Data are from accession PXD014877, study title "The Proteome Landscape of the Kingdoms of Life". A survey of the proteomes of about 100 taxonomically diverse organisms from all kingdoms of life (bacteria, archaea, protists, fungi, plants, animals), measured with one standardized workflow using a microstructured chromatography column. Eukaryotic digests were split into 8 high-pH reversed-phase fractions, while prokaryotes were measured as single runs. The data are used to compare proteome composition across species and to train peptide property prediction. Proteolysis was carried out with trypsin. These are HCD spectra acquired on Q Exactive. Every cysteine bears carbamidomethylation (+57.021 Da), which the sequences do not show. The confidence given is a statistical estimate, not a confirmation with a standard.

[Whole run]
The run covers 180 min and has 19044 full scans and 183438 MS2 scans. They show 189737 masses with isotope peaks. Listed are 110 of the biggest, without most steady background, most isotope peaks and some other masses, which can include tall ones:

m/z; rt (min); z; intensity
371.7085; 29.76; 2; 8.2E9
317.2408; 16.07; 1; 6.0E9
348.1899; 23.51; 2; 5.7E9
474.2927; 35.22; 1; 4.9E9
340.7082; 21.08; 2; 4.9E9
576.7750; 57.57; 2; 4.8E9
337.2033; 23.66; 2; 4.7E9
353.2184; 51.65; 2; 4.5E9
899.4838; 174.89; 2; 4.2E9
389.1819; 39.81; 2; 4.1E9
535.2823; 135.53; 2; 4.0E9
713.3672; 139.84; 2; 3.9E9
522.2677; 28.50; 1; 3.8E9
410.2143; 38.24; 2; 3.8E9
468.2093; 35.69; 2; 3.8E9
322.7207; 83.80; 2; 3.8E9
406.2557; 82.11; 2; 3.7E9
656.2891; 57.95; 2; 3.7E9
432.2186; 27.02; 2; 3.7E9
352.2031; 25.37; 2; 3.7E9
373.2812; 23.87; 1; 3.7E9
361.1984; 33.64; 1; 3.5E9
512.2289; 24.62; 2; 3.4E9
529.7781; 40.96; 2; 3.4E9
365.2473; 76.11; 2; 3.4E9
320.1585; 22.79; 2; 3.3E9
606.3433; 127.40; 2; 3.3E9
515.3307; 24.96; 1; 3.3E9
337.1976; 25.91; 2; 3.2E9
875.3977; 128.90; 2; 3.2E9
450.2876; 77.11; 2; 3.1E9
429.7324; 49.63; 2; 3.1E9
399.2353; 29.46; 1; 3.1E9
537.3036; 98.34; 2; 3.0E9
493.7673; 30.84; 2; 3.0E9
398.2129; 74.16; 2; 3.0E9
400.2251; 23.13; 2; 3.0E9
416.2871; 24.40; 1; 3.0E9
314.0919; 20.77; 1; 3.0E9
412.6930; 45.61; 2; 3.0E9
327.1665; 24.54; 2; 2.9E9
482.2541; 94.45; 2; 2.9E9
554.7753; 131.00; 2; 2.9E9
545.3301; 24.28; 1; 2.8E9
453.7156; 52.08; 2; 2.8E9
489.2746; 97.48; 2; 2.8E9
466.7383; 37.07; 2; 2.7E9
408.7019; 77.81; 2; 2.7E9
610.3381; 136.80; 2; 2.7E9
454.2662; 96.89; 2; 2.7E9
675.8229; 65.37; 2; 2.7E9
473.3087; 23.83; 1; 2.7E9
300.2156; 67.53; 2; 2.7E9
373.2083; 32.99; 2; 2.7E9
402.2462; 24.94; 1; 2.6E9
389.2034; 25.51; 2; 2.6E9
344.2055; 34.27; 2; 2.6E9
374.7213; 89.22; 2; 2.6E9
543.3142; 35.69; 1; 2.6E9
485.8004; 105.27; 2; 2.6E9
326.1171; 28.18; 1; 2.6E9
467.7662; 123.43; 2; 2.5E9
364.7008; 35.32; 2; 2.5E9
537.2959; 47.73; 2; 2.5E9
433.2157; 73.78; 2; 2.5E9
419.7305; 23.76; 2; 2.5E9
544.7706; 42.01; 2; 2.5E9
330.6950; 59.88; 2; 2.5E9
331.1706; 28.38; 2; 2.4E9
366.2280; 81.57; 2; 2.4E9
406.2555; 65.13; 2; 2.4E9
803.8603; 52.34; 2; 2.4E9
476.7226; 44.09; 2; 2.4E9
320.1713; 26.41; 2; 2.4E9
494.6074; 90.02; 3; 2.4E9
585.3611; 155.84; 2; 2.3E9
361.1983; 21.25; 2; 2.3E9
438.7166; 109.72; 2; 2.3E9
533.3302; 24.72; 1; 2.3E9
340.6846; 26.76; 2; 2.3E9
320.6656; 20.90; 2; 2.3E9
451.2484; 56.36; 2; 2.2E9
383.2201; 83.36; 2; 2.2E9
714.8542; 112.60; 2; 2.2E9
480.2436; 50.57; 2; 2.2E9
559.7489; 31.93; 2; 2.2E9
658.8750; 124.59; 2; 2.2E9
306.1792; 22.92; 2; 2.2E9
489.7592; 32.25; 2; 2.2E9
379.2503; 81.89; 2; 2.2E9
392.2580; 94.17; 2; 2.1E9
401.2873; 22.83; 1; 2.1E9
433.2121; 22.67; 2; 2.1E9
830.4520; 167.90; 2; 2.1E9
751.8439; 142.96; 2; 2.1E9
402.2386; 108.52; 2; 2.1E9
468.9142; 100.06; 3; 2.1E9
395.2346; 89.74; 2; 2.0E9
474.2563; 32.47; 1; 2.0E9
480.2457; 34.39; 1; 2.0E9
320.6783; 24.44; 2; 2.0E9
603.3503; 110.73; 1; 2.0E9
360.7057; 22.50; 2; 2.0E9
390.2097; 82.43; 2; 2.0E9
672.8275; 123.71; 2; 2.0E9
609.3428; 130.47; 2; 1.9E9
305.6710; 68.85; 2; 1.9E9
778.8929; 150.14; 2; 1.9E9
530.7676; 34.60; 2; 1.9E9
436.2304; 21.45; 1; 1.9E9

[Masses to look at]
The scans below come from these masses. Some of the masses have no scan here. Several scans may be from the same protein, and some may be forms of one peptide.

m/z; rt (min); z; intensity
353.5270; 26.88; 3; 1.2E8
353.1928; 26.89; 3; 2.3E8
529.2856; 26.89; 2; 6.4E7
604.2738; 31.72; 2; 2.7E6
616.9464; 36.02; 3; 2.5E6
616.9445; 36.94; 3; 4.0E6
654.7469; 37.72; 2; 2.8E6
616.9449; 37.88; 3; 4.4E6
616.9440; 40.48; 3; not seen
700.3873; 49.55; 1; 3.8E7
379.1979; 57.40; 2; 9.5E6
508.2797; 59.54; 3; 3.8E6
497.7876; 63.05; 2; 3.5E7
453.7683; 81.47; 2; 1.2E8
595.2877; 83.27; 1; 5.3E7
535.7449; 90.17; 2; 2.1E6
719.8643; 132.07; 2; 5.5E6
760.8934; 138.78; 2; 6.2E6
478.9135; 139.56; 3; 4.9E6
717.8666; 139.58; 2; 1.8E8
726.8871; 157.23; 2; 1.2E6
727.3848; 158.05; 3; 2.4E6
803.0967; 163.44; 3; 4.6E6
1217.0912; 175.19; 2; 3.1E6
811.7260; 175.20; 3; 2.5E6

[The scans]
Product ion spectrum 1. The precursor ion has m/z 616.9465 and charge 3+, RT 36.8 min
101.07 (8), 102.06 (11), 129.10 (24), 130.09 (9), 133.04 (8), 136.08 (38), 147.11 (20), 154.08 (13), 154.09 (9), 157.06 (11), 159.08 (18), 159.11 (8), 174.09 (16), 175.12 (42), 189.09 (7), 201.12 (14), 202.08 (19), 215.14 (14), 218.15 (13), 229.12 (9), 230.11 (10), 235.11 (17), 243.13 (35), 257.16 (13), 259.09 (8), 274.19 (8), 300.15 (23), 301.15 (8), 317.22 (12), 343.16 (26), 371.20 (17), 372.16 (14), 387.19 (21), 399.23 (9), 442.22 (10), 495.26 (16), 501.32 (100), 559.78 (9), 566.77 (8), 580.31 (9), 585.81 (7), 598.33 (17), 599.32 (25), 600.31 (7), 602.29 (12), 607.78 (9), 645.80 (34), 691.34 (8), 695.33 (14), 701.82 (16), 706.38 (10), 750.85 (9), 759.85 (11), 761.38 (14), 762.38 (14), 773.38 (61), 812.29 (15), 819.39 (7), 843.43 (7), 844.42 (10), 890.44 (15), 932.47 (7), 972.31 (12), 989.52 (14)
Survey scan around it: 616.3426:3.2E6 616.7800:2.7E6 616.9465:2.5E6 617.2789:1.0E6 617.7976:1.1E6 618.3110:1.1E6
Putative peptide: NSEEVSAN(+0.98)SSHNSSLSAK, probability 0.90
Source protein: DNA ligase (LIG3, A0A8V1ALB9)
Fragment ions: {"imm(E)": 102.06, "y1-H2O": 129.10, "y1-NH3": 130.09, "y1": 147.11, "a2": 174.09, "y2-NH3": 201.12, "b2": 202.08, "y2": 218.15, "y11++": 566.77, "y12++": 602.29, "y13++": 645.80, "y14++": 695.33, "y7": 706.38, "y15-H2O++": 750.85, "y15++": 759.85, "y8": 843.43}

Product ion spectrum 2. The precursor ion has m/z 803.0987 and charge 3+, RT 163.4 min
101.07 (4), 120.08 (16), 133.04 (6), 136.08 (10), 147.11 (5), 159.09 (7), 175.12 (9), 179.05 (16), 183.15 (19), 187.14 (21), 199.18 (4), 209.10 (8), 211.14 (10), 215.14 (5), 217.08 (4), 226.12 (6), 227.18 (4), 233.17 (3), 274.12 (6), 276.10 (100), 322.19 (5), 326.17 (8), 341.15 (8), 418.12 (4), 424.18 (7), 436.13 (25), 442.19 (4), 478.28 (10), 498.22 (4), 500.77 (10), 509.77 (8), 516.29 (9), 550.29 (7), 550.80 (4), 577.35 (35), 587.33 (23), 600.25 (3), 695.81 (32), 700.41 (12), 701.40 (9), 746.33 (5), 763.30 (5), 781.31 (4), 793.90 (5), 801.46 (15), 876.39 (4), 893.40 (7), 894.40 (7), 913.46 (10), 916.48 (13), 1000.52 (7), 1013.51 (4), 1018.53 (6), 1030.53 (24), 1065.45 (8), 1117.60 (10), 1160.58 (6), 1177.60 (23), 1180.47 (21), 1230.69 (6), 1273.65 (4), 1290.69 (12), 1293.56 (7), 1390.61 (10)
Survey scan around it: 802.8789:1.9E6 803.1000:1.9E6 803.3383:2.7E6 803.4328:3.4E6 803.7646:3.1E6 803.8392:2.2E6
Putative peptide: AHIGVVPQDTVLFNDTIANNIR, probability 0.99
Source protein: ATP-binding cassette sub-family B member 6 (ABCB6, A0A8V0ZQQ4)
Fragment ions: {"imm(Q)": 101.07, "imm(F)": 120.08, "y1": 175.12, "b2": 209.10, "b3": 322.19, "int PQD": 341.15, "int PQDT": 442.19, "b5": 478.28, "b10-H2O++": 500.77, "b10++": 509.77, "y4": 516.29, "b11-H2O++": 550.29, "b6": 577.35, "y5": 587.33, "y6": 700.41, "y7": 801.46, "y8": 916.48, "b10-H2O": 1000.52, "y9-NH3": 1013.51, "b10": 1018.53, "y9": 1030.53, "b11": 1117.60, "y10-NH3": 1160.58, "y10": 1177.60, "b12": 1230.69, "y11-NH3": 1273.65, "y11": 1290.69}
Probably co-isolated: TIPLDGDFFCYTR, 2+, precursor 802.88. Ions: b2 215.14, y5 746.33, y6 893.40, y8 1065.45, y9 1180.47, y10 1293.56, y11 1390.61

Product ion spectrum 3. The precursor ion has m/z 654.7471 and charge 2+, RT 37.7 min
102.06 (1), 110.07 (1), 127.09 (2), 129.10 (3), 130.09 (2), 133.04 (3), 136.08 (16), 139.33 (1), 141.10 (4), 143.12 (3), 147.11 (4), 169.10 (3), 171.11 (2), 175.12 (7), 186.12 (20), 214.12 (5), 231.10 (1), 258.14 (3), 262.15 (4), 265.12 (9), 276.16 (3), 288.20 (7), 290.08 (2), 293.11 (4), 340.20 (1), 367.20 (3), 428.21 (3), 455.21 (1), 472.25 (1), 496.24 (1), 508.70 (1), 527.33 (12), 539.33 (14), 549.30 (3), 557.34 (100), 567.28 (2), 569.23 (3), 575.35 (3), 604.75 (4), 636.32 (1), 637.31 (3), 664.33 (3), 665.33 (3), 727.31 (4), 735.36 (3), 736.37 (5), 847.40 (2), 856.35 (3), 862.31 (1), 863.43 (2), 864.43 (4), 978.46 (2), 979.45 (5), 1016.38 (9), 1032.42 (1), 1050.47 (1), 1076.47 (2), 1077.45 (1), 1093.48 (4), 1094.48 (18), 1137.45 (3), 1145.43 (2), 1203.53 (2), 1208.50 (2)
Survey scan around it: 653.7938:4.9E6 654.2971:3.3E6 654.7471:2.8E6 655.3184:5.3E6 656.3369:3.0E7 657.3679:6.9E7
Putative peptide: YECECAEGYK, probability 0.99
Source protein: Vitamin K-dependent protein S (PROS1, A0A8V0XPZ5)
Fragment ions: {"imm(E)": 102.06, "y1-H2O": 129.10, "y1-NH3": 130.09, "imm(C(cam))": 133.04, "imm(Y)": 136.08, "y1": 147.11, "a2": 265.12, "b2": 293.11, "y3": 367.20, "y4": 496.24, "y8++": 508.70, "y5": 567.28, "y6": 727.31, "y7": 856.35, "y8": 1016.38, "y9": 1145.43}

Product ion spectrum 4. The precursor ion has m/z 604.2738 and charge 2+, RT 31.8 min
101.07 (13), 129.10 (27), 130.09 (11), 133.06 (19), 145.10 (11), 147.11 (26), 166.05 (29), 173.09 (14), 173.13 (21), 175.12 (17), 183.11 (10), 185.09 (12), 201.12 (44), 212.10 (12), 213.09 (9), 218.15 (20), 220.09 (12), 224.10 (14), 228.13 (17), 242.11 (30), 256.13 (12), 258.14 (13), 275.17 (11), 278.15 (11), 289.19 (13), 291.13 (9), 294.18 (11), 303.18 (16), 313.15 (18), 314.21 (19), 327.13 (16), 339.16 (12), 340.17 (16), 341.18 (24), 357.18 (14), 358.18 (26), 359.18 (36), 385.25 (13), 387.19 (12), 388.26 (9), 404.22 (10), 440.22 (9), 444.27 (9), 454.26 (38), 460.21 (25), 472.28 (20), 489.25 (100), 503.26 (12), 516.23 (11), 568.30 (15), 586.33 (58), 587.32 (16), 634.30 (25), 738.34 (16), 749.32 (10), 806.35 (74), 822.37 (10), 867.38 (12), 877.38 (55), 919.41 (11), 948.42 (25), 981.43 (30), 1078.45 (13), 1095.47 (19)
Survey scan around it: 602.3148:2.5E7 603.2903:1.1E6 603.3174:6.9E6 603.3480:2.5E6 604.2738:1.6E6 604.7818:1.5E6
Putative peptide: ASTAAGDMAEQR, probability 0.99
Source protein: DNA ligase (LIG3, A0A8V1ALB9)
Fragment ions: {"imm(Q)": 101.07, "y1": 175.12, "b3-H2O": 242.11, "y2": 303.18, "b4-H2O": 313.15, "y4": 503.26, "y10-H2O++": 516.23, "y5": 634.30, "y6": 749.32, "y7": 806.35, "y8": 877.38, "y9": 948.42}
Probably co-isolated: INNEDNSQFK, 2+, precursor 604.78. Ions: y1 147.11, b2 228.13, y2 294.18, y6 738.34, y7 867.38, y8 981.43, y9 1095.47

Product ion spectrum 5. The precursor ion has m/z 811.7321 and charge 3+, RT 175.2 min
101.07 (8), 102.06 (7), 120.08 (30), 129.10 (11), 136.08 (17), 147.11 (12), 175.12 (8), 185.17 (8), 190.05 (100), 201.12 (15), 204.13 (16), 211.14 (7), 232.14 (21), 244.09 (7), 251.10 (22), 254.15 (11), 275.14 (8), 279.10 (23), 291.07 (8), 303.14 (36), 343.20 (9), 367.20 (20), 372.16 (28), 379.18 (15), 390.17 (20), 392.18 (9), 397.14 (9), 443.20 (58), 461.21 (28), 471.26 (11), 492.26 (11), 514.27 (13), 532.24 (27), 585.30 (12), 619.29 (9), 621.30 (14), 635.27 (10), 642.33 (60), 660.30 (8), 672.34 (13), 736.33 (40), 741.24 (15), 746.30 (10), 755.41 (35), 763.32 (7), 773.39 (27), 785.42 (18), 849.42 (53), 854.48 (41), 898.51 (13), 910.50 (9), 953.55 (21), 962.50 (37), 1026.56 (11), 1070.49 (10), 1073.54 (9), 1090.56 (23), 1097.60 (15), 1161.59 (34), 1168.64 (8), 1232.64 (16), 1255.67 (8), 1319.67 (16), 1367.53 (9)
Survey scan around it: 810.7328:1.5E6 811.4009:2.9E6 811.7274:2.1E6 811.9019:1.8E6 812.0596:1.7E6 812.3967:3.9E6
Putative peptide: DYLNEGAMADTADLVVLGAFYGK, probability 0.90
Source protein: DNA ligase (LIG3, A0A8V1ALB9)
Fragment ions: {"imm(E)": 102.06, "imm(F)": 120.08, "y1-H2O": 129.10, "imm(Y)": 136.08, "y1": 147.11, "y2": 204.13, "a2": 251.10, "b2": 279.10, "y3": 367.20, "b3": 392.18, "y4": 514.27, "y5": 585.30, "b5": 635.27, "y6": 642.33, "b7-NH3": 746.30, "y7": 755.41, "y22+++": 773.39, "y8": 854.48, "y9": 953.55, "b13": 1367.53}

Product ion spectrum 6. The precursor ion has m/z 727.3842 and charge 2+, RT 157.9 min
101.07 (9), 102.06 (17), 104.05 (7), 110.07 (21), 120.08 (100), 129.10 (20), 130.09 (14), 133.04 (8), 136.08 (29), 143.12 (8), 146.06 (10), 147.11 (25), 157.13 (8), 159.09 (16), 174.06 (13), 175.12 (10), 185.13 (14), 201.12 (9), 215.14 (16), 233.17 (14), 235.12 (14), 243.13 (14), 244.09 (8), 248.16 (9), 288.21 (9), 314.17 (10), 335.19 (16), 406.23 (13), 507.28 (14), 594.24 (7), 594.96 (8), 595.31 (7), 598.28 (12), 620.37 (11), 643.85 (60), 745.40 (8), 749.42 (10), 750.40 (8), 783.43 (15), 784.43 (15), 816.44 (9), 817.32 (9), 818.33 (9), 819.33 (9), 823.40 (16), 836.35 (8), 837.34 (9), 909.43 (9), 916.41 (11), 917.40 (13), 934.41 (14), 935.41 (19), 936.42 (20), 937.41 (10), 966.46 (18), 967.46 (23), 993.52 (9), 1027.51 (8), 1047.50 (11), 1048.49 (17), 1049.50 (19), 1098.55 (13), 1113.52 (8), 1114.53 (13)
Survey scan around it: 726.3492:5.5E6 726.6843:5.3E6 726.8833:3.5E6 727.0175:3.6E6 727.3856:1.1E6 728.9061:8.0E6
Putative peptide: ELITNFISEATSK picked at isotope +1, probability 0.60
Source protein: DNA ligase (LIG3, A0A8V1ALB9), if the peptide is right
Fragment ions: {"a1": 102.06, "imm(F)": 120.08, "y1-H2O": 129.10, "y1-NH3": 130.09, "y1": 147.11, "a2": 215.14, "b2": 243.13, "y3": 335.19, "y4": 406.23}

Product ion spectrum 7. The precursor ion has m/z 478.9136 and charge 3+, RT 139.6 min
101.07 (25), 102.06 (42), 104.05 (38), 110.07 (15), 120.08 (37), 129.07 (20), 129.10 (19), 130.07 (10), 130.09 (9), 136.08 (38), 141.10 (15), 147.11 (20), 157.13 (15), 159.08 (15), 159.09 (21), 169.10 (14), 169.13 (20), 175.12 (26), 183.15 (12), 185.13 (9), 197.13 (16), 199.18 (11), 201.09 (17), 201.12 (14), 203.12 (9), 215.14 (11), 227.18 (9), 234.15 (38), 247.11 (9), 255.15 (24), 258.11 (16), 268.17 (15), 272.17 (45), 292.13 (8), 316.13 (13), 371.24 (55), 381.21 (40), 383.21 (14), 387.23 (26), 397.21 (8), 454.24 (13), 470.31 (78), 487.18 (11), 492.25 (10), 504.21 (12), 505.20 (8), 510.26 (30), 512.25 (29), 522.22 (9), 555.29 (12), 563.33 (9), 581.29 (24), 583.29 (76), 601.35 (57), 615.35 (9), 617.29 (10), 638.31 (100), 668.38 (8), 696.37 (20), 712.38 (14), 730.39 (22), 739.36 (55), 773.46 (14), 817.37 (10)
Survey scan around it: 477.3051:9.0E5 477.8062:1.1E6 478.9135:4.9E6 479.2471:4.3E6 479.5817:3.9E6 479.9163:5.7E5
Putative peptide: APVWEITGAEFSK, probability 0.99
Source protein: DNA ligase (LIG3, A0A8V1ALB9)
Fragment ions: {"imm(E)": 102.06, "imm(F)": 120.08, "y1-H2O": 129.10, "y1-NH3": 130.09, "a2": 141.10, "y1": 147.11, "imm(W)": 159.09, "b2": 169.10, "y2": 234.15, "int GAE": 258.11, "b3": 268.17, "y3": 381.21, "int PVW": 383.21, "b4": 454.24, "y4-H2O": 492.25, "y4": 510.26, "int PVWE": 512.25, "a5": 555.29, "y5": 581.29, "b5": 583.29, "y6": 638.31, "a6": 668.38, "b6": 696.37, "y7": 739.36}
Probably co-isolated: QYETLAEMVVPR, 3+, precursor 479.25. Ions: y1 175.12, y2 272.17, b2 292.13, y3 371.24, y4 470.31, b4 522.22, y5 601.35, y6 730.39

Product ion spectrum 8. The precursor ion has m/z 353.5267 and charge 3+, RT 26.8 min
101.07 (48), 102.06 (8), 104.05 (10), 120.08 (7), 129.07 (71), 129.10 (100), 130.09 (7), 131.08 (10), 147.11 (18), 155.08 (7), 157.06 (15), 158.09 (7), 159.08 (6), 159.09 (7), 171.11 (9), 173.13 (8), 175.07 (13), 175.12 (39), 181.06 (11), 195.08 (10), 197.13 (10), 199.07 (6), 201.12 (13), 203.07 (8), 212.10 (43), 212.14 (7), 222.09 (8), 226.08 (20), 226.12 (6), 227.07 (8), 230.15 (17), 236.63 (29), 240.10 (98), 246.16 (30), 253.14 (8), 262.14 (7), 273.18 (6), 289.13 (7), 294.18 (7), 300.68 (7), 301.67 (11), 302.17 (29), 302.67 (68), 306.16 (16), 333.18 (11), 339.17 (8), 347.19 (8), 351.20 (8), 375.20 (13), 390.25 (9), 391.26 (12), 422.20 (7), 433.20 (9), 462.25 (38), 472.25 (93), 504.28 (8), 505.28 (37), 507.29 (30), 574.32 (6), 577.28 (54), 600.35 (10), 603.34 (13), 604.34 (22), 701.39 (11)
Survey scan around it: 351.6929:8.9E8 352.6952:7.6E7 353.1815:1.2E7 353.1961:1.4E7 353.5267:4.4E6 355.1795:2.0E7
Putative peptide: QDITKPEAR picked at isotope +1, probability 0.99
Source protein: Cell surface glycoprotein MUC18 (A0A1D5PL70)
Fragment ions: {"a1": 101.07, "imm(E)": 102.06, "y1-NH3": 158.09, "y1": 175.12, "b2-H2O": 226.08, "b2-NH3": 227.07, "y4++": 236.63, "y2": 246.16, "y5++": 300.68, "b3-H2O": 339.17, "precursor-H2O+++": 347.19, "y6++": 351.20, "y3": 375.20, "y4": 472.25, "y5": 600.35, "y6": 701.39}

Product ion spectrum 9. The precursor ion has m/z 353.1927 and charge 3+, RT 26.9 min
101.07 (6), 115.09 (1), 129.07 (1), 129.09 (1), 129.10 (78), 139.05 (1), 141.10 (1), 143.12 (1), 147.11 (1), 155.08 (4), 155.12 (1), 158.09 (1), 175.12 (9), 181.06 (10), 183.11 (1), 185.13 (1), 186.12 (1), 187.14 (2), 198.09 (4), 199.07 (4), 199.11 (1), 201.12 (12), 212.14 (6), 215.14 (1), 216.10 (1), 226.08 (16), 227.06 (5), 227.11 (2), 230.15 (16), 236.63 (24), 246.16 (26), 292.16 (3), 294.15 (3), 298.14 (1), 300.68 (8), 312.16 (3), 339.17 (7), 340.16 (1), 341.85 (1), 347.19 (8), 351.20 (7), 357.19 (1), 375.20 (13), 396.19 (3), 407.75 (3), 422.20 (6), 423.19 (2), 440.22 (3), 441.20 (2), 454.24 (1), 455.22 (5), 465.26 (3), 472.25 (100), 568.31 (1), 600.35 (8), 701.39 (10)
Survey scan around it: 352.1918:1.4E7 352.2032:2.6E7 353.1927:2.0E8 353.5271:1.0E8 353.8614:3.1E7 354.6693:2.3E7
Putative peptide: QDITKPEAR, probability 0.99
Source protein: Cell surface glycoprotein MUC18 (A0A1D5PL70)
Fragment ions: {"a1": 101.07, "y1-NH3": 158.09, "y1": 175.12, "int IT-CO": 187.14, "int TK-H2O": 212.14, "int IT": 215.14, "a2": 216.10, "b2-H2O": 226.08, "b2-NH3": 227.06, "int TK": 230.15, "y4++": 236.63, "y2": 246.16, "y5-NH3++": 292.16, "int PEA": 298.14, "y5++": 300.68, "b3-H2O": 339.17, "precursor-H2O+++": 347.19, "y6++": 351.20, "y3-H2O": 357.19, "y3": 375.20, "y7++": 407.75, "b4-H2O": 440.22, "y4-H2O": 454.24, "y4-NH3": 455.22, "y8++": 465.26, "y4": 472.25, "b5-H2O": 568.31, "y5": 600.35, "y6": 701.39}

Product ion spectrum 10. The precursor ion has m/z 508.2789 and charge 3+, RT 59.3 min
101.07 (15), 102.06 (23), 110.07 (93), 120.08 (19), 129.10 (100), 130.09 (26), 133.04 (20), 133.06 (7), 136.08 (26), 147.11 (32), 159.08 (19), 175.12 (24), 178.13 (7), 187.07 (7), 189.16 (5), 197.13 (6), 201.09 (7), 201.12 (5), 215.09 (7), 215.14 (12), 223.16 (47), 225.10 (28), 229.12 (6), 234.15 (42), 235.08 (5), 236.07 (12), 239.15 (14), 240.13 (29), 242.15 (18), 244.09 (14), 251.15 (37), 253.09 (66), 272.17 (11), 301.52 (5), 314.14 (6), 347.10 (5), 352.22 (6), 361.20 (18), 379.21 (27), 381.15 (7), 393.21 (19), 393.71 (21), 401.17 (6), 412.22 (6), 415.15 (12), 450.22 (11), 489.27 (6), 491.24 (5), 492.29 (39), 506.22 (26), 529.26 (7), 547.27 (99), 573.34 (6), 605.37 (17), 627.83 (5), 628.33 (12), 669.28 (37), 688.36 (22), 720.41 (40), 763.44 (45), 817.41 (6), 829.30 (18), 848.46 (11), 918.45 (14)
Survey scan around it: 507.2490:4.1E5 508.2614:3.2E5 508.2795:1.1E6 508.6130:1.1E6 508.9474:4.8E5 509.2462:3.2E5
Putative peptide: HIQLLDQKPSESK, probability 0.99
Source protein: Cell surface glycoprotein MUC18 (A0A1D5PL70)
Fragment ions: {"imm(Q)": 101.07, "imm(E)": 102.06, "imm(H)": 110.07, "y1-H2O": 129.10, "y1-NH3": 130.09, "y1": 147.11, "int LD-CO": 201.12, "a2": 223.16, "int LD": 229.12, "y2": 234.15, "int IQ": 242.15, "int DQ": 244.09, "b2": 251.15, "int PSE": 314.14, "b3-H2O": 361.20, "b3": 379.21, "y7-H2O++": 393.21, "y7-NH3++": 393.71, "int PSES": 401.17, "y4": 450.22, "b4": 492.29, "y5-H2O": 529.26, "y5": 547.27, "b5": 605.37, "y11-H2O++": 627.83, "y11-NH3++": 628.33, "b6": 720.41, "b7": 848.46, "y8": 918.45}

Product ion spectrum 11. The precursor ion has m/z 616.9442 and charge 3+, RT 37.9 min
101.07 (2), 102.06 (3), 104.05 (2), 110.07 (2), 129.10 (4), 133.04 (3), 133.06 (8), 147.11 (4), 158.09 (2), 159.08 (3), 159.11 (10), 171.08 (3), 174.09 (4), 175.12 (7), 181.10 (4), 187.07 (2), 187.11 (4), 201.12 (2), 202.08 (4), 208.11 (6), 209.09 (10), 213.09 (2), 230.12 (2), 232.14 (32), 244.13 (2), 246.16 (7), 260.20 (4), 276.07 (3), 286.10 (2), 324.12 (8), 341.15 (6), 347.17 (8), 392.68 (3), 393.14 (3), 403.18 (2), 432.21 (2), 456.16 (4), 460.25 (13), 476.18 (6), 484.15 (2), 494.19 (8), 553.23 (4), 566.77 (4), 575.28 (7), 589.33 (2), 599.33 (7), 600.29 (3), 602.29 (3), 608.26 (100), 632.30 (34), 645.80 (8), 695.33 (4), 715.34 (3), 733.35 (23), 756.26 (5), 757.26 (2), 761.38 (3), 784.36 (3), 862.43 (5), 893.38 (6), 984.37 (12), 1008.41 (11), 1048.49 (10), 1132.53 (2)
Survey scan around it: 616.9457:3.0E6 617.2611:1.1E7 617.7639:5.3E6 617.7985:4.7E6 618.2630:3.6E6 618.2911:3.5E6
Putative peptide: NSEEVSAN(+0.98)SSHNSSLSAK, probability 0.40; else NSEEVSANSSHN(+0.98)SSLSAK, probability 0.35
Source protein: DNA ligase (LIG3, A0A8V1ALB9), if the peptide is right
Fragment ions for the first candidate: {"imm(E)": 102.06, "imm(H)": 110.07, "y1-H2O": 129.10, "y1": 147.11, "a2": 174.09, "y2-NH3": 201.12, "b2": 202.08, "y11++": 566.77, "y12++": 602.29, "y13++": 645.80, "y14++": 695.33, "y11": 1132.53}

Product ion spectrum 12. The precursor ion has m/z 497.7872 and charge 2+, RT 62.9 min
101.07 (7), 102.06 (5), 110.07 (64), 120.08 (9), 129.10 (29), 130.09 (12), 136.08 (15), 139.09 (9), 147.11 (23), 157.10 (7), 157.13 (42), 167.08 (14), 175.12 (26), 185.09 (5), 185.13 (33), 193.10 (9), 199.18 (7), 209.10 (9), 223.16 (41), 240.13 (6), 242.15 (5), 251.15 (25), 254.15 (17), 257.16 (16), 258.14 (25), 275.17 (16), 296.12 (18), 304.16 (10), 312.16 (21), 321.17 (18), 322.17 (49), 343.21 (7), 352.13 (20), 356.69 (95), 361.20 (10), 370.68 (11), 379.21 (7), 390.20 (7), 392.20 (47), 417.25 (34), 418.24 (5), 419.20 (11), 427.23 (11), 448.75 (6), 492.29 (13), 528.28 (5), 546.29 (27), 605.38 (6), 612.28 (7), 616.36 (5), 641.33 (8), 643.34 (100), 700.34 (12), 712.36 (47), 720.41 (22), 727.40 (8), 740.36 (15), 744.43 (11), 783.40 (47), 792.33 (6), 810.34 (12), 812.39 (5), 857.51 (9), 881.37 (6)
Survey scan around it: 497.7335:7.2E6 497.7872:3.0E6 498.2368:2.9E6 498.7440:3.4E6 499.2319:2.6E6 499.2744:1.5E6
Relative to scan 10, this peptide measures about 528.26 Da lighter. Shared peaks include that scan's b2, b3, b4, b5, b6 and y1. Moved by the same mass: that scan's y8 to 390.20 (y3 here).
Putative peptide: HIQLLDQK, probability 0.99
Source protein: Cell surface glycoprotein MUC18 (A0A1D5PL70)
Fragment ions: {"imm(Q)": 101.07, "imm(H)": 110.07, "y1-H2O": 129.10, "y1-NH3": 130.09, "y1": 147.11, "a2": 223.16, "b2": 251.15, "y2-H2O": 257.16, "y2-NH3": 258.14, "y2": 275.17, "b3-H2O": 361.20, "b3": 379.21, "y3": 390.20, "b4": 492.29, "b5": 605.38, "y5": 616.36, "b6": 720.41, "y6-NH3": 727.40, "y6": 744.43, "y7": 857.51}

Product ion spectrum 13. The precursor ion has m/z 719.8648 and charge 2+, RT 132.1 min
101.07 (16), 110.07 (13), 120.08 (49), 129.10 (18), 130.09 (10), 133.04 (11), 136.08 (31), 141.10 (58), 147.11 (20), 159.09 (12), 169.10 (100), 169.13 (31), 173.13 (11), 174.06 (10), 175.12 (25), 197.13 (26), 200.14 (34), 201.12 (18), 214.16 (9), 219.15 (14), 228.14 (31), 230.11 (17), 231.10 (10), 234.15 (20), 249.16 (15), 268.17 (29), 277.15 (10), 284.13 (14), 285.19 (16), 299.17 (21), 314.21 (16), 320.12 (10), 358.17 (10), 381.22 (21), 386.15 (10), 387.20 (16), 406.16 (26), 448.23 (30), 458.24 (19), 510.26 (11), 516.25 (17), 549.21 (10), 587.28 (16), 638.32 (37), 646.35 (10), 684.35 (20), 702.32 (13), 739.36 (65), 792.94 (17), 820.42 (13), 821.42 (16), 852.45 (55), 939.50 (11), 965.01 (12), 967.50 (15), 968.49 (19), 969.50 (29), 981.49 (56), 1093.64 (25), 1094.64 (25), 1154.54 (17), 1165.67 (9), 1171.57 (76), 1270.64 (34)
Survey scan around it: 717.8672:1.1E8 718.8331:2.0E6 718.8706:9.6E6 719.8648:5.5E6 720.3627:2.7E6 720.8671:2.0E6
Compared with scan 7, the neutral mass is about 4.00 Da heavier. Recurring here: that scan's b2, b3, y1, y2, y3, y4, y6 and y7. Shifted by that mass: scan 7's b4 to 458.24, b5 to 587.28.
Putative peptide: APVW(+3.99)EITGAEFSK, probability 0.90
Source protein: DNA ligase (LIG3, A0A8V1ALB9)
Fragment ions: {"imm(F)": 120.08, "y1-H2O": 129.10, "y1-NH3": 130.09, "a2": 141.10, "y1": 147.11, "imm(W)": 159.09, "b2": 169.10, "int PV-CO": 169.13, "int PV": 197.13, "int TGA": 230.11, "y2": 234.15, "b3": 268.17, "int W(+3.99)E": 320.12, "y3": 381.22, "int PVW(+3.99)": 387.20, "b4": 458.24, "y4": 510.26, "int PVW(+3.99)E": 516.25, "b5": 587.28, "y6": 638.32, "y12++": 684.35, "y7": 739.36, "y8": 852.45, "y9": 981.49, "y10-NH3": 1154.54, "y10": 1171.57, "y11": 1270.64}

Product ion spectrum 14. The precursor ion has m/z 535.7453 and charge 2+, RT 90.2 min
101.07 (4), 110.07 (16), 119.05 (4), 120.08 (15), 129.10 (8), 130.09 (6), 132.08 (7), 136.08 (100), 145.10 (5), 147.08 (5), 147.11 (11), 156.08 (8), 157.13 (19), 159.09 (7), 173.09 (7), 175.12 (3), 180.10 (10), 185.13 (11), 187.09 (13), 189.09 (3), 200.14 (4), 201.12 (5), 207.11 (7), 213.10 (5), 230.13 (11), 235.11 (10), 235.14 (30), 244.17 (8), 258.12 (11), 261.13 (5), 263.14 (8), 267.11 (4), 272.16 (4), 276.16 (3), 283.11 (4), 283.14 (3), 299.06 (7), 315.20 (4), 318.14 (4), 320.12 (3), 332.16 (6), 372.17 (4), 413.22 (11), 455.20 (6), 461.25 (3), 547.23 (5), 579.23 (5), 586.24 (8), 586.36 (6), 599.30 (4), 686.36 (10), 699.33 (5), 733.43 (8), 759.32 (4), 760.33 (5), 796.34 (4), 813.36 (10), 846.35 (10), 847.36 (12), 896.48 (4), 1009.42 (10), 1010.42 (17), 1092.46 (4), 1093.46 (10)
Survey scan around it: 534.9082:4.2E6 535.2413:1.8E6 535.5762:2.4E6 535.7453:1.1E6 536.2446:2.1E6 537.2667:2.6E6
Putative peptide: AWNLMNQGH, probability 0.90
Source protein: Vitamin K-dependent protein S (PROS1, A0A8V0XPZ5)
Fragment ions: {"imm(Q)": 101.07, "imm(H)": 110.07, "y1": 156.08, "imm(W)": 159.09, "y2": 213.10, "a2": 230.13, "b2": 258.12, "b3": 372.17, "y4": 455.20, "y5": 586.24, "y6": 699.33, "y7-NH3": 796.34, "y7": 813.36}

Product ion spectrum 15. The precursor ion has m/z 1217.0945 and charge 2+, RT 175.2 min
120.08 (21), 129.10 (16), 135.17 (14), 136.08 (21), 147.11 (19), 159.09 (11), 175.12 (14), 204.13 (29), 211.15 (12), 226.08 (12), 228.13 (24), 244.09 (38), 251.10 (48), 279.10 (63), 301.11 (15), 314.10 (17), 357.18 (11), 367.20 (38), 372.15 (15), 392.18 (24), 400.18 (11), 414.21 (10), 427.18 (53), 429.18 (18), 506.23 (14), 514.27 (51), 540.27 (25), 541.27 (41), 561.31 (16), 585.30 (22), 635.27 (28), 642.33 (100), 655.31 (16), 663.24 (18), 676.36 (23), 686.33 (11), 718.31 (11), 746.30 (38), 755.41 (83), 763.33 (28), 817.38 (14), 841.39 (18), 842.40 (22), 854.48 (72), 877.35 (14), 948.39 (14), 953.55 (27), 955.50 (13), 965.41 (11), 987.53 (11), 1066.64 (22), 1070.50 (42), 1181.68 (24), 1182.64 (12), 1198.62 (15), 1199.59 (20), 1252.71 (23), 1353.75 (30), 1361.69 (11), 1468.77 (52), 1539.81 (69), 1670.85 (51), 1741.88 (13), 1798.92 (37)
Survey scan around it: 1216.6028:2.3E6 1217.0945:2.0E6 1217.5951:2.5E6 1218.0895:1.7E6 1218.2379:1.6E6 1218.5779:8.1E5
Same neutral mass as scan 5, in a different charge state and at about the same time. Recurring here: that scan's y2, y3, y4, y5, y6, y7, y8 and y9.
Putative peptide: DYLNEGAMADTADLVVLGAFYGK, probability 0.90
Source protein: DNA ligase (LIG3, A0A8V1ALB9)
Fragment ions: {"imm(F)": 120.08, "y1-H2O": 129.10, "imm(Y)": 136.08, "y1": 147.11, "y2": 204.13, "int NE-H2O": 226.08, "int LN": 228.13, "int NE": 244.09, "a2": 251.10, "b2": 279.10, "int NEG": 301.11, "int LNE": 357.18, "y3": 367.20, "int NEGA": 372.15, "b3": 392.18, "b4": 506.23, "y4": 514.27, "y5": 585.30, "b5": 635.27, "y6": 642.33, "b7-NH3": 746.30, "y7": 755.41, "b7": 763.33, "y8": 854.48, "b8-NH3": 877.35, "y9": 953.55, "b9": 965.41, "y10": 1066.64, "y12": 1252.71, "y13": 1353.75, "y14": 1468.77, "y15": 1539.81, "y16": 1670.85, "y17": 1741.88, "y18": 1798.92}

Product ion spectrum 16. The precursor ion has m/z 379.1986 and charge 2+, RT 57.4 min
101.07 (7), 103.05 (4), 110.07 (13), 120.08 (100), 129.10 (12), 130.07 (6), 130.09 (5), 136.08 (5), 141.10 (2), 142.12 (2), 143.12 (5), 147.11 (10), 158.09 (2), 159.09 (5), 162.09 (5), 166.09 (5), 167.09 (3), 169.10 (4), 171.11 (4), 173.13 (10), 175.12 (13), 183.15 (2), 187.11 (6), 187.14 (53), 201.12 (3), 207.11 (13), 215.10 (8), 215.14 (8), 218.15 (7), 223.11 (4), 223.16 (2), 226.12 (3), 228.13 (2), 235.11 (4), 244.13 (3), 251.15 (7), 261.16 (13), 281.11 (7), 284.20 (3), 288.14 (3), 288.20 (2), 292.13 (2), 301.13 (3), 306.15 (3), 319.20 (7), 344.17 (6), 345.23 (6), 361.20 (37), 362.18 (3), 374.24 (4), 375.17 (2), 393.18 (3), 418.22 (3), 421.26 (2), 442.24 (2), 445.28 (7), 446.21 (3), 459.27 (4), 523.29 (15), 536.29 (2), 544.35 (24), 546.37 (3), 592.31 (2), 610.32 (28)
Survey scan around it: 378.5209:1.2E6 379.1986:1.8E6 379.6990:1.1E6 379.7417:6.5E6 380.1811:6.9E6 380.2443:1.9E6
Putative peptide: FSGFTAK, probability 0.99
Source protein: DNA ligase (LIG3, A0A8V1ALB9)
Fragment ions: {"imm(F)": 120.08, "y1-H2O": 129.10, "y1-NH3": 130.09, "y1": 147.11, "y2-NH3": 201.12, "a2": 207.11, "y2": 218.15, "b2": 235.11, "int GFT-H2O": 288.14, "b3": 292.13, "int GFT": 306.15, "y3": 319.20, "int SGFT": 393.18, "y5": 523.29, "y6-H2O": 592.31, "y6": 610.32}

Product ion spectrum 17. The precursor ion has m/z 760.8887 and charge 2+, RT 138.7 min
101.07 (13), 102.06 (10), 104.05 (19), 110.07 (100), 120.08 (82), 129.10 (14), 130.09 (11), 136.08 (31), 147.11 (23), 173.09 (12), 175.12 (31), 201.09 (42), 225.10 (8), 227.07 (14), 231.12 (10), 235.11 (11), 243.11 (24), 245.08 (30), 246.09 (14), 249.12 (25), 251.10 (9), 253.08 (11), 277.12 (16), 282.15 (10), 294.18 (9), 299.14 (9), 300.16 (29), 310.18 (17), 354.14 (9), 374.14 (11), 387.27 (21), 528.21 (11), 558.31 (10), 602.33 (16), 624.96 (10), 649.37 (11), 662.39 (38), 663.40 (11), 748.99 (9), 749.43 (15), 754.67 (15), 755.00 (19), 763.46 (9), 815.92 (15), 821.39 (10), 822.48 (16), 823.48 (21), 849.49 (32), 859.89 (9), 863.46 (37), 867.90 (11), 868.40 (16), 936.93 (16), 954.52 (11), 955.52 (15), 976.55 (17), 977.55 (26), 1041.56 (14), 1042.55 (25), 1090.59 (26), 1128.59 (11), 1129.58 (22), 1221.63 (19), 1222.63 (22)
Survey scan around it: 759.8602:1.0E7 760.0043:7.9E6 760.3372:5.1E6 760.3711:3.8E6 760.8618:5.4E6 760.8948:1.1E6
Putative peptide: EAVMNINSPGTLFK, probability 0.90
Source protein: Vitamin K-dependent protein S (PROS1, A0A8V0XPZ5)
Fragment ions: {"a1": 102.06, "imm(M)": 104.05, "imm(F)": 120.08, "y1-H2O": 129.10, "y1-NH3": 130.09, "y1": 147.11, "a2": 173.09, "b2": 201.09, "b3-H2O": 282.15, "y2": 294.18, "b3": 300.16, "b5-NH3": 528.21, "y6": 662.39, "y8": 863.46, "y9": 976.55, "y10": 1090.59, "y11": 1221.63, "y11 13C": 1222.63}
Probably co-isolated: EFMHCQDTDHQSLFDLVR, 3+, precursor 760.00. Ions: y1 175.12, b2 277.12, y3 387.27, y5 649.37, y7 849.49, y8 977.55

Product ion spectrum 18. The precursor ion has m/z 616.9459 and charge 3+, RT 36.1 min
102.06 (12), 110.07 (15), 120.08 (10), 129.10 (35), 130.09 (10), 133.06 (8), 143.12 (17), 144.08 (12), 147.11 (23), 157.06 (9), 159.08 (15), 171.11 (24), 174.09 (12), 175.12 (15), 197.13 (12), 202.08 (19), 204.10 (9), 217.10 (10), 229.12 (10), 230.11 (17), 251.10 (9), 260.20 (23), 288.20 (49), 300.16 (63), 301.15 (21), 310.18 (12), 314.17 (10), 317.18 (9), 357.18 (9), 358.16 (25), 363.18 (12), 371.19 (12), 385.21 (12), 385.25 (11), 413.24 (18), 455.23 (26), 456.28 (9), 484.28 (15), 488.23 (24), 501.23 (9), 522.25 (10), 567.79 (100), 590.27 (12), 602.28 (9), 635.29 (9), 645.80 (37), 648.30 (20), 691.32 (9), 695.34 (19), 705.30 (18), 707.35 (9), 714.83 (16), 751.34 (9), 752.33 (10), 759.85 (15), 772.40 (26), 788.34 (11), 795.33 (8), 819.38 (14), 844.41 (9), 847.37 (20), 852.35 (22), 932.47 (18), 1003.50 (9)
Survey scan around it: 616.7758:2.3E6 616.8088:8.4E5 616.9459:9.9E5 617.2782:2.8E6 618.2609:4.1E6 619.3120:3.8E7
The same precursor as scan 1. A modification may sit on another residue here, which would move the fragments between the two sites. Recurring here: that scan's b2, y1, y12++, y13++, y14++ and y15++.
Putative peptide: NSEEVSANSSHN(+0.98)SSLSAK, probability 0.80
Source protein: DNA ligase (LIG3, A0A8V1ALB9), if the peptide is right
Fragment ions: {"imm(E)": 102.06, "imm(H)": 110.07, "y1-H2O": 129.10, "y1-NH3": 130.09, "y1": 147.11, "a2": 174.09, "b2": 202.08, "y10-NH3++": 501.23, "y12++": 602.28, "y13++": 645.80, "y14++": 695.34, "y7": 707.35, "y15-NH3++": 751.34, "y15++": 759.85, "y8": 844.41}

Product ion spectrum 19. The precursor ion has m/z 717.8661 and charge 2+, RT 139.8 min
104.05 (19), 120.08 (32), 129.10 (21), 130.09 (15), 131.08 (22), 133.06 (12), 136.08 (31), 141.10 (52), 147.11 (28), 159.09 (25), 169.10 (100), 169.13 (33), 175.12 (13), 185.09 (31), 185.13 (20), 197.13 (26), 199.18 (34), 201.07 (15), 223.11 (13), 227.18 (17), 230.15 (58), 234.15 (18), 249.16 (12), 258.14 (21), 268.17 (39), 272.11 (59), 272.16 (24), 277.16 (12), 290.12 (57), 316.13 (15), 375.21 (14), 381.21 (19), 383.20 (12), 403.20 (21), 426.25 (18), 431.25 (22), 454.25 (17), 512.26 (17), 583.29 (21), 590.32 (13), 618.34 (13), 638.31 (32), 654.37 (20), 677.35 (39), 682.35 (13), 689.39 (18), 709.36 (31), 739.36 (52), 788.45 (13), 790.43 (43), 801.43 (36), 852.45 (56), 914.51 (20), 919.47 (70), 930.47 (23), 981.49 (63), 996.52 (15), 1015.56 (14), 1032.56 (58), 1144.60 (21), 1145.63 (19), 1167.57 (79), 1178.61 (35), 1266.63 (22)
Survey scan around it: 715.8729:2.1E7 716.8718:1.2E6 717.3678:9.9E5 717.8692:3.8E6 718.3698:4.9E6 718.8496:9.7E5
Same neutral mass as scan 7, in a different charge state and at about the same time. The peaks in common include that scan's b3, b4, b5, y1, y2, y3, y6 and y7.
Putative peptide: APVWEITGAEFSK, probability 0.99
Source protein: DNA ligase (LIG3, A0A8V1ALB9)
Fragment ions: {"imm(F)": 120.08, "y1-H2O": 129.10, "y1-NH3": 130.09, "a2": 141.10, "y1": 147.11, "imm(W)": 159.09, "b2": 169.10, "y2": 234.15, "b3": 268.17, "int ITG": 272.16, "y3": 381.21, "a4": 426.25, "b4": 454.25, "b5": 583.29, "y6": 638.31, "y12++": 682.35, "y7": 739.36, "y8": 852.45, "y9": 981.49, "y10": 1167.57, "y11": 1266.63}

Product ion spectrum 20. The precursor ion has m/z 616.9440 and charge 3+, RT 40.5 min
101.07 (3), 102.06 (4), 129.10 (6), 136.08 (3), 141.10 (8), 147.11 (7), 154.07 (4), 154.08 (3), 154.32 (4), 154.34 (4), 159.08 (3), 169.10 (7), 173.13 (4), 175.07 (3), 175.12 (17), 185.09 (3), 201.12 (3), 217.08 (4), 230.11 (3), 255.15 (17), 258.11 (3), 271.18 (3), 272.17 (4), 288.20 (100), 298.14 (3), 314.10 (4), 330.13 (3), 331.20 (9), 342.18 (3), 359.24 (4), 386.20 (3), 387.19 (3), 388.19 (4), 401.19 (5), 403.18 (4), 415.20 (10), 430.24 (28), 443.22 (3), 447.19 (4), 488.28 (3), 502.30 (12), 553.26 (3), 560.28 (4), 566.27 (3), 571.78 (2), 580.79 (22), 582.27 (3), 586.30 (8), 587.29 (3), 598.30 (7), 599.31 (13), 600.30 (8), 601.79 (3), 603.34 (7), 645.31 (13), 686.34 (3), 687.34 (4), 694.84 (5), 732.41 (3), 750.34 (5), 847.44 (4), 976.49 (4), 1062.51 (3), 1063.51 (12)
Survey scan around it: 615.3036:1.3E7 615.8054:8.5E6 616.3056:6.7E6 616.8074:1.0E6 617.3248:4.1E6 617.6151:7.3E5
Putative peptide: N(+0.98)SEEVSANSSHNSSLSAK, probability 0.85
Source protein: DNA ligase (LIG3, A0A8V1ALB9)
Fragment ions: {"imm(E)": 102.06, "y1-H2O": 129.10, "y1": 147.11, "a2": 175.07, "y2-NH3": 201.12, "b3-H2O": 314.10, "y11++": 566.27, "y12++": 601.79, "y13++": 645.31, "y14++": 694.84}

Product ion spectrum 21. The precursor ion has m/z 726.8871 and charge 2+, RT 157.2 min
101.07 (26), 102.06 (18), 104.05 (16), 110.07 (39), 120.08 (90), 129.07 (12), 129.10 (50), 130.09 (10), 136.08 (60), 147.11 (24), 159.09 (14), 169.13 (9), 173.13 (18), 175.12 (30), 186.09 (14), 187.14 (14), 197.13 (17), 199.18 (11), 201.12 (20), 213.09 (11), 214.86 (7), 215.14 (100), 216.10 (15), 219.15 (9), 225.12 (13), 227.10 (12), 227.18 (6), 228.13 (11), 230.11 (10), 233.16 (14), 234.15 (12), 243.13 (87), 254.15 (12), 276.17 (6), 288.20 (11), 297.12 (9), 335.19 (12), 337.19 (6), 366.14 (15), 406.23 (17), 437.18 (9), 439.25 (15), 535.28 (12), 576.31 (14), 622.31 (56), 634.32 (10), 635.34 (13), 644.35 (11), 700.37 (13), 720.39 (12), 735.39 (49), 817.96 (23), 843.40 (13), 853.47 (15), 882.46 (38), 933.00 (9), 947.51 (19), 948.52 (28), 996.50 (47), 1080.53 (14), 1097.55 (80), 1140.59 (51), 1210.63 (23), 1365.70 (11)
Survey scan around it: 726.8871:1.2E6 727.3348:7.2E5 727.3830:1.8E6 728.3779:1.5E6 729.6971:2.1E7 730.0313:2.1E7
Putative peptide: ELITNFISEATSK, probability 0.90
Source protein: DNA ligase (LIG3, A0A8V1ALB9)
Fragment ions: {"a1": 102.06, "imm(F)": 120.08, "y1-H2O": 129.10, "y1-NH3": 130.09, "y1": 147.11, "int IS-CO": 173.13, "int LI-CO": 199.18, "int IS": 201.12, "a2": 215.14, "int TN": 216.10, "b2-H2O": 225.12, "int LI": 227.18, "y2": 234.15, "b2": 243.13, "y3": 335.19, "y4": 406.23, "b4-H2O": 439.25, "y5": 535.28, "y6": 622.31, "b6-H2O": 700.37, "y7": 735.39, "y8": 882.46, "y9": 996.50, "y10-NH3": 1080.53, "y10": 1097.55, "y11": 1210.63}

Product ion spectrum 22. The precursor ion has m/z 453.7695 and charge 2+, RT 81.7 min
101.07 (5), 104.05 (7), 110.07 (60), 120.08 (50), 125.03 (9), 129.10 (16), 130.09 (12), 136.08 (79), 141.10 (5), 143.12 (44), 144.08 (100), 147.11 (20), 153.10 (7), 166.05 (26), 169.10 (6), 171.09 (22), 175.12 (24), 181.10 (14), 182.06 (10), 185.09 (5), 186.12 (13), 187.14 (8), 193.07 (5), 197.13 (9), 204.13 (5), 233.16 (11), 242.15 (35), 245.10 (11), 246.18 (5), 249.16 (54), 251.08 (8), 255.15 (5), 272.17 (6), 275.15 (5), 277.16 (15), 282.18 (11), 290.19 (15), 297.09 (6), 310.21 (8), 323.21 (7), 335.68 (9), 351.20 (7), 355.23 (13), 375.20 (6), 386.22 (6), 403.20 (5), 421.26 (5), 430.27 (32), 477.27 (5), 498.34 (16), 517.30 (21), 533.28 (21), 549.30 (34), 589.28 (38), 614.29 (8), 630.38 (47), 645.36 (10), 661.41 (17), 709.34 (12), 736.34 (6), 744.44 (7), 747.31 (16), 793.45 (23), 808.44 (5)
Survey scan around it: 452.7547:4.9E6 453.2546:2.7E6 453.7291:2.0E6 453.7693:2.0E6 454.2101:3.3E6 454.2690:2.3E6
Putative peptide: LYLSPSVK, probability 0.99
Source protein: DNA ligase (LIG3, A0A8V1ALB9)
Fragment ions: {"y1-H2O": 129.10, "y1-NH3": 130.09, "imm(Y)": 136.08, "y1": 147.11, "y2": 246.18, "a2": 249.16, "b2": 277.16, "y4": 430.27, "b4": 477.27, "y5": 517.30, "y6": 630.38, "y7": 793.45}

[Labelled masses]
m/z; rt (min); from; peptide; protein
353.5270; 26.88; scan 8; QDITKPEAR picked at isotope +1; Cell surface glycoprotein MUC18 (A0A1D5PL70)
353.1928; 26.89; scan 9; QDITKPEAR; Cell surface glycoprotein MUC18 (A0A1D5PL70)
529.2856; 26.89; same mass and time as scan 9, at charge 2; QDITKPEAR; Cell surface glycoprotein MUC18 (A0A1D5PL70)
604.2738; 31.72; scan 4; ASTAAGDMAEQR; LIG3
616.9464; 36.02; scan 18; NSEEVSANSSHN(+0.98)SSLSAK (uncertain); LIG3, if the peptide is right
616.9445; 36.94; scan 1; NSEEVSAN(+0.98)SSHNSSLSAK; LIG3
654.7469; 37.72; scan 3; YECECAEGYK; PROS1
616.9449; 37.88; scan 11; NSEEVSAN(+0.98)SSHNSSLSAK (only a guess); LIG3, if the peptide is right
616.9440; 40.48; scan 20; N(+0.98)SEEVSANSSHNSSLSAK; LIG3
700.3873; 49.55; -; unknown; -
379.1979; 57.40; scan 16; FSGFTAK; LIG3
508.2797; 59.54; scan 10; HIQLLDQKPSESK; Cell surface glycoprotein MUC18 (A0A1D5PL70)
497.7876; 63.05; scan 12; HIQLLDQK; Cell surface glycoprotein MUC18 (A0A1D5PL70)
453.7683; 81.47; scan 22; LYLSPSVK; LIG3
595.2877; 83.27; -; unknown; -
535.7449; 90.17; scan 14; AWNLMNQGH; PROS1
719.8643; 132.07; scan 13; APVW(+3.99)EITGAEFSK; LIG3
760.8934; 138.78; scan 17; EAVMNINSPGTLFK; PROS1
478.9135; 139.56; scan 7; APVWEITGAEFSK; LIG3
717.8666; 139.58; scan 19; APVWEITGAEFSK; LIG3
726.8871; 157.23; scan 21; ELITNFISEATSK; LIG3
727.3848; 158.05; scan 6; ELITNFISEATSK picked at isotope +1 (uncertain); LIG3, if the peptide is right
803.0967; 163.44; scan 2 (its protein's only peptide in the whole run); AHIGVVPQDTVLFNDTIANNIR; ABCB6 (rests on one peptide)
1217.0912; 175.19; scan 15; DYLNEGAMADTADLVVLGAFYGK; LIG3
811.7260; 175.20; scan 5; DYLNEGAMADTADLVVLGAFYGK; LIG3

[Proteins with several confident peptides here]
- Scans 1, 4, 5, 7, 13, 15, 16, 19, 20, 21 and 22: 7 peptides of DNA ligase (LIG3, A0A8V1ALB9). These scans cover residues 76-87, 170-182, 219-225, 228-245, 673-695, 773-785 and 919-926 of its 985 residues. Scans 6, 11 and 18 may belong here too.
- Scans 3, 14 and 17: 3 peptides of Vitamin K-dependent protein S (PROS1, A0A8V0XPZ5). These scans cover residues 222-231, 401-414 and 451-459 of its 665 residues.
- Scans 8, 9, 10 and 12: 3 peptides of Cell surface glycoprotein MUC18 (A0A1D5PL70). These scans cover residues 526-538 and 576-584 of its 626 residues.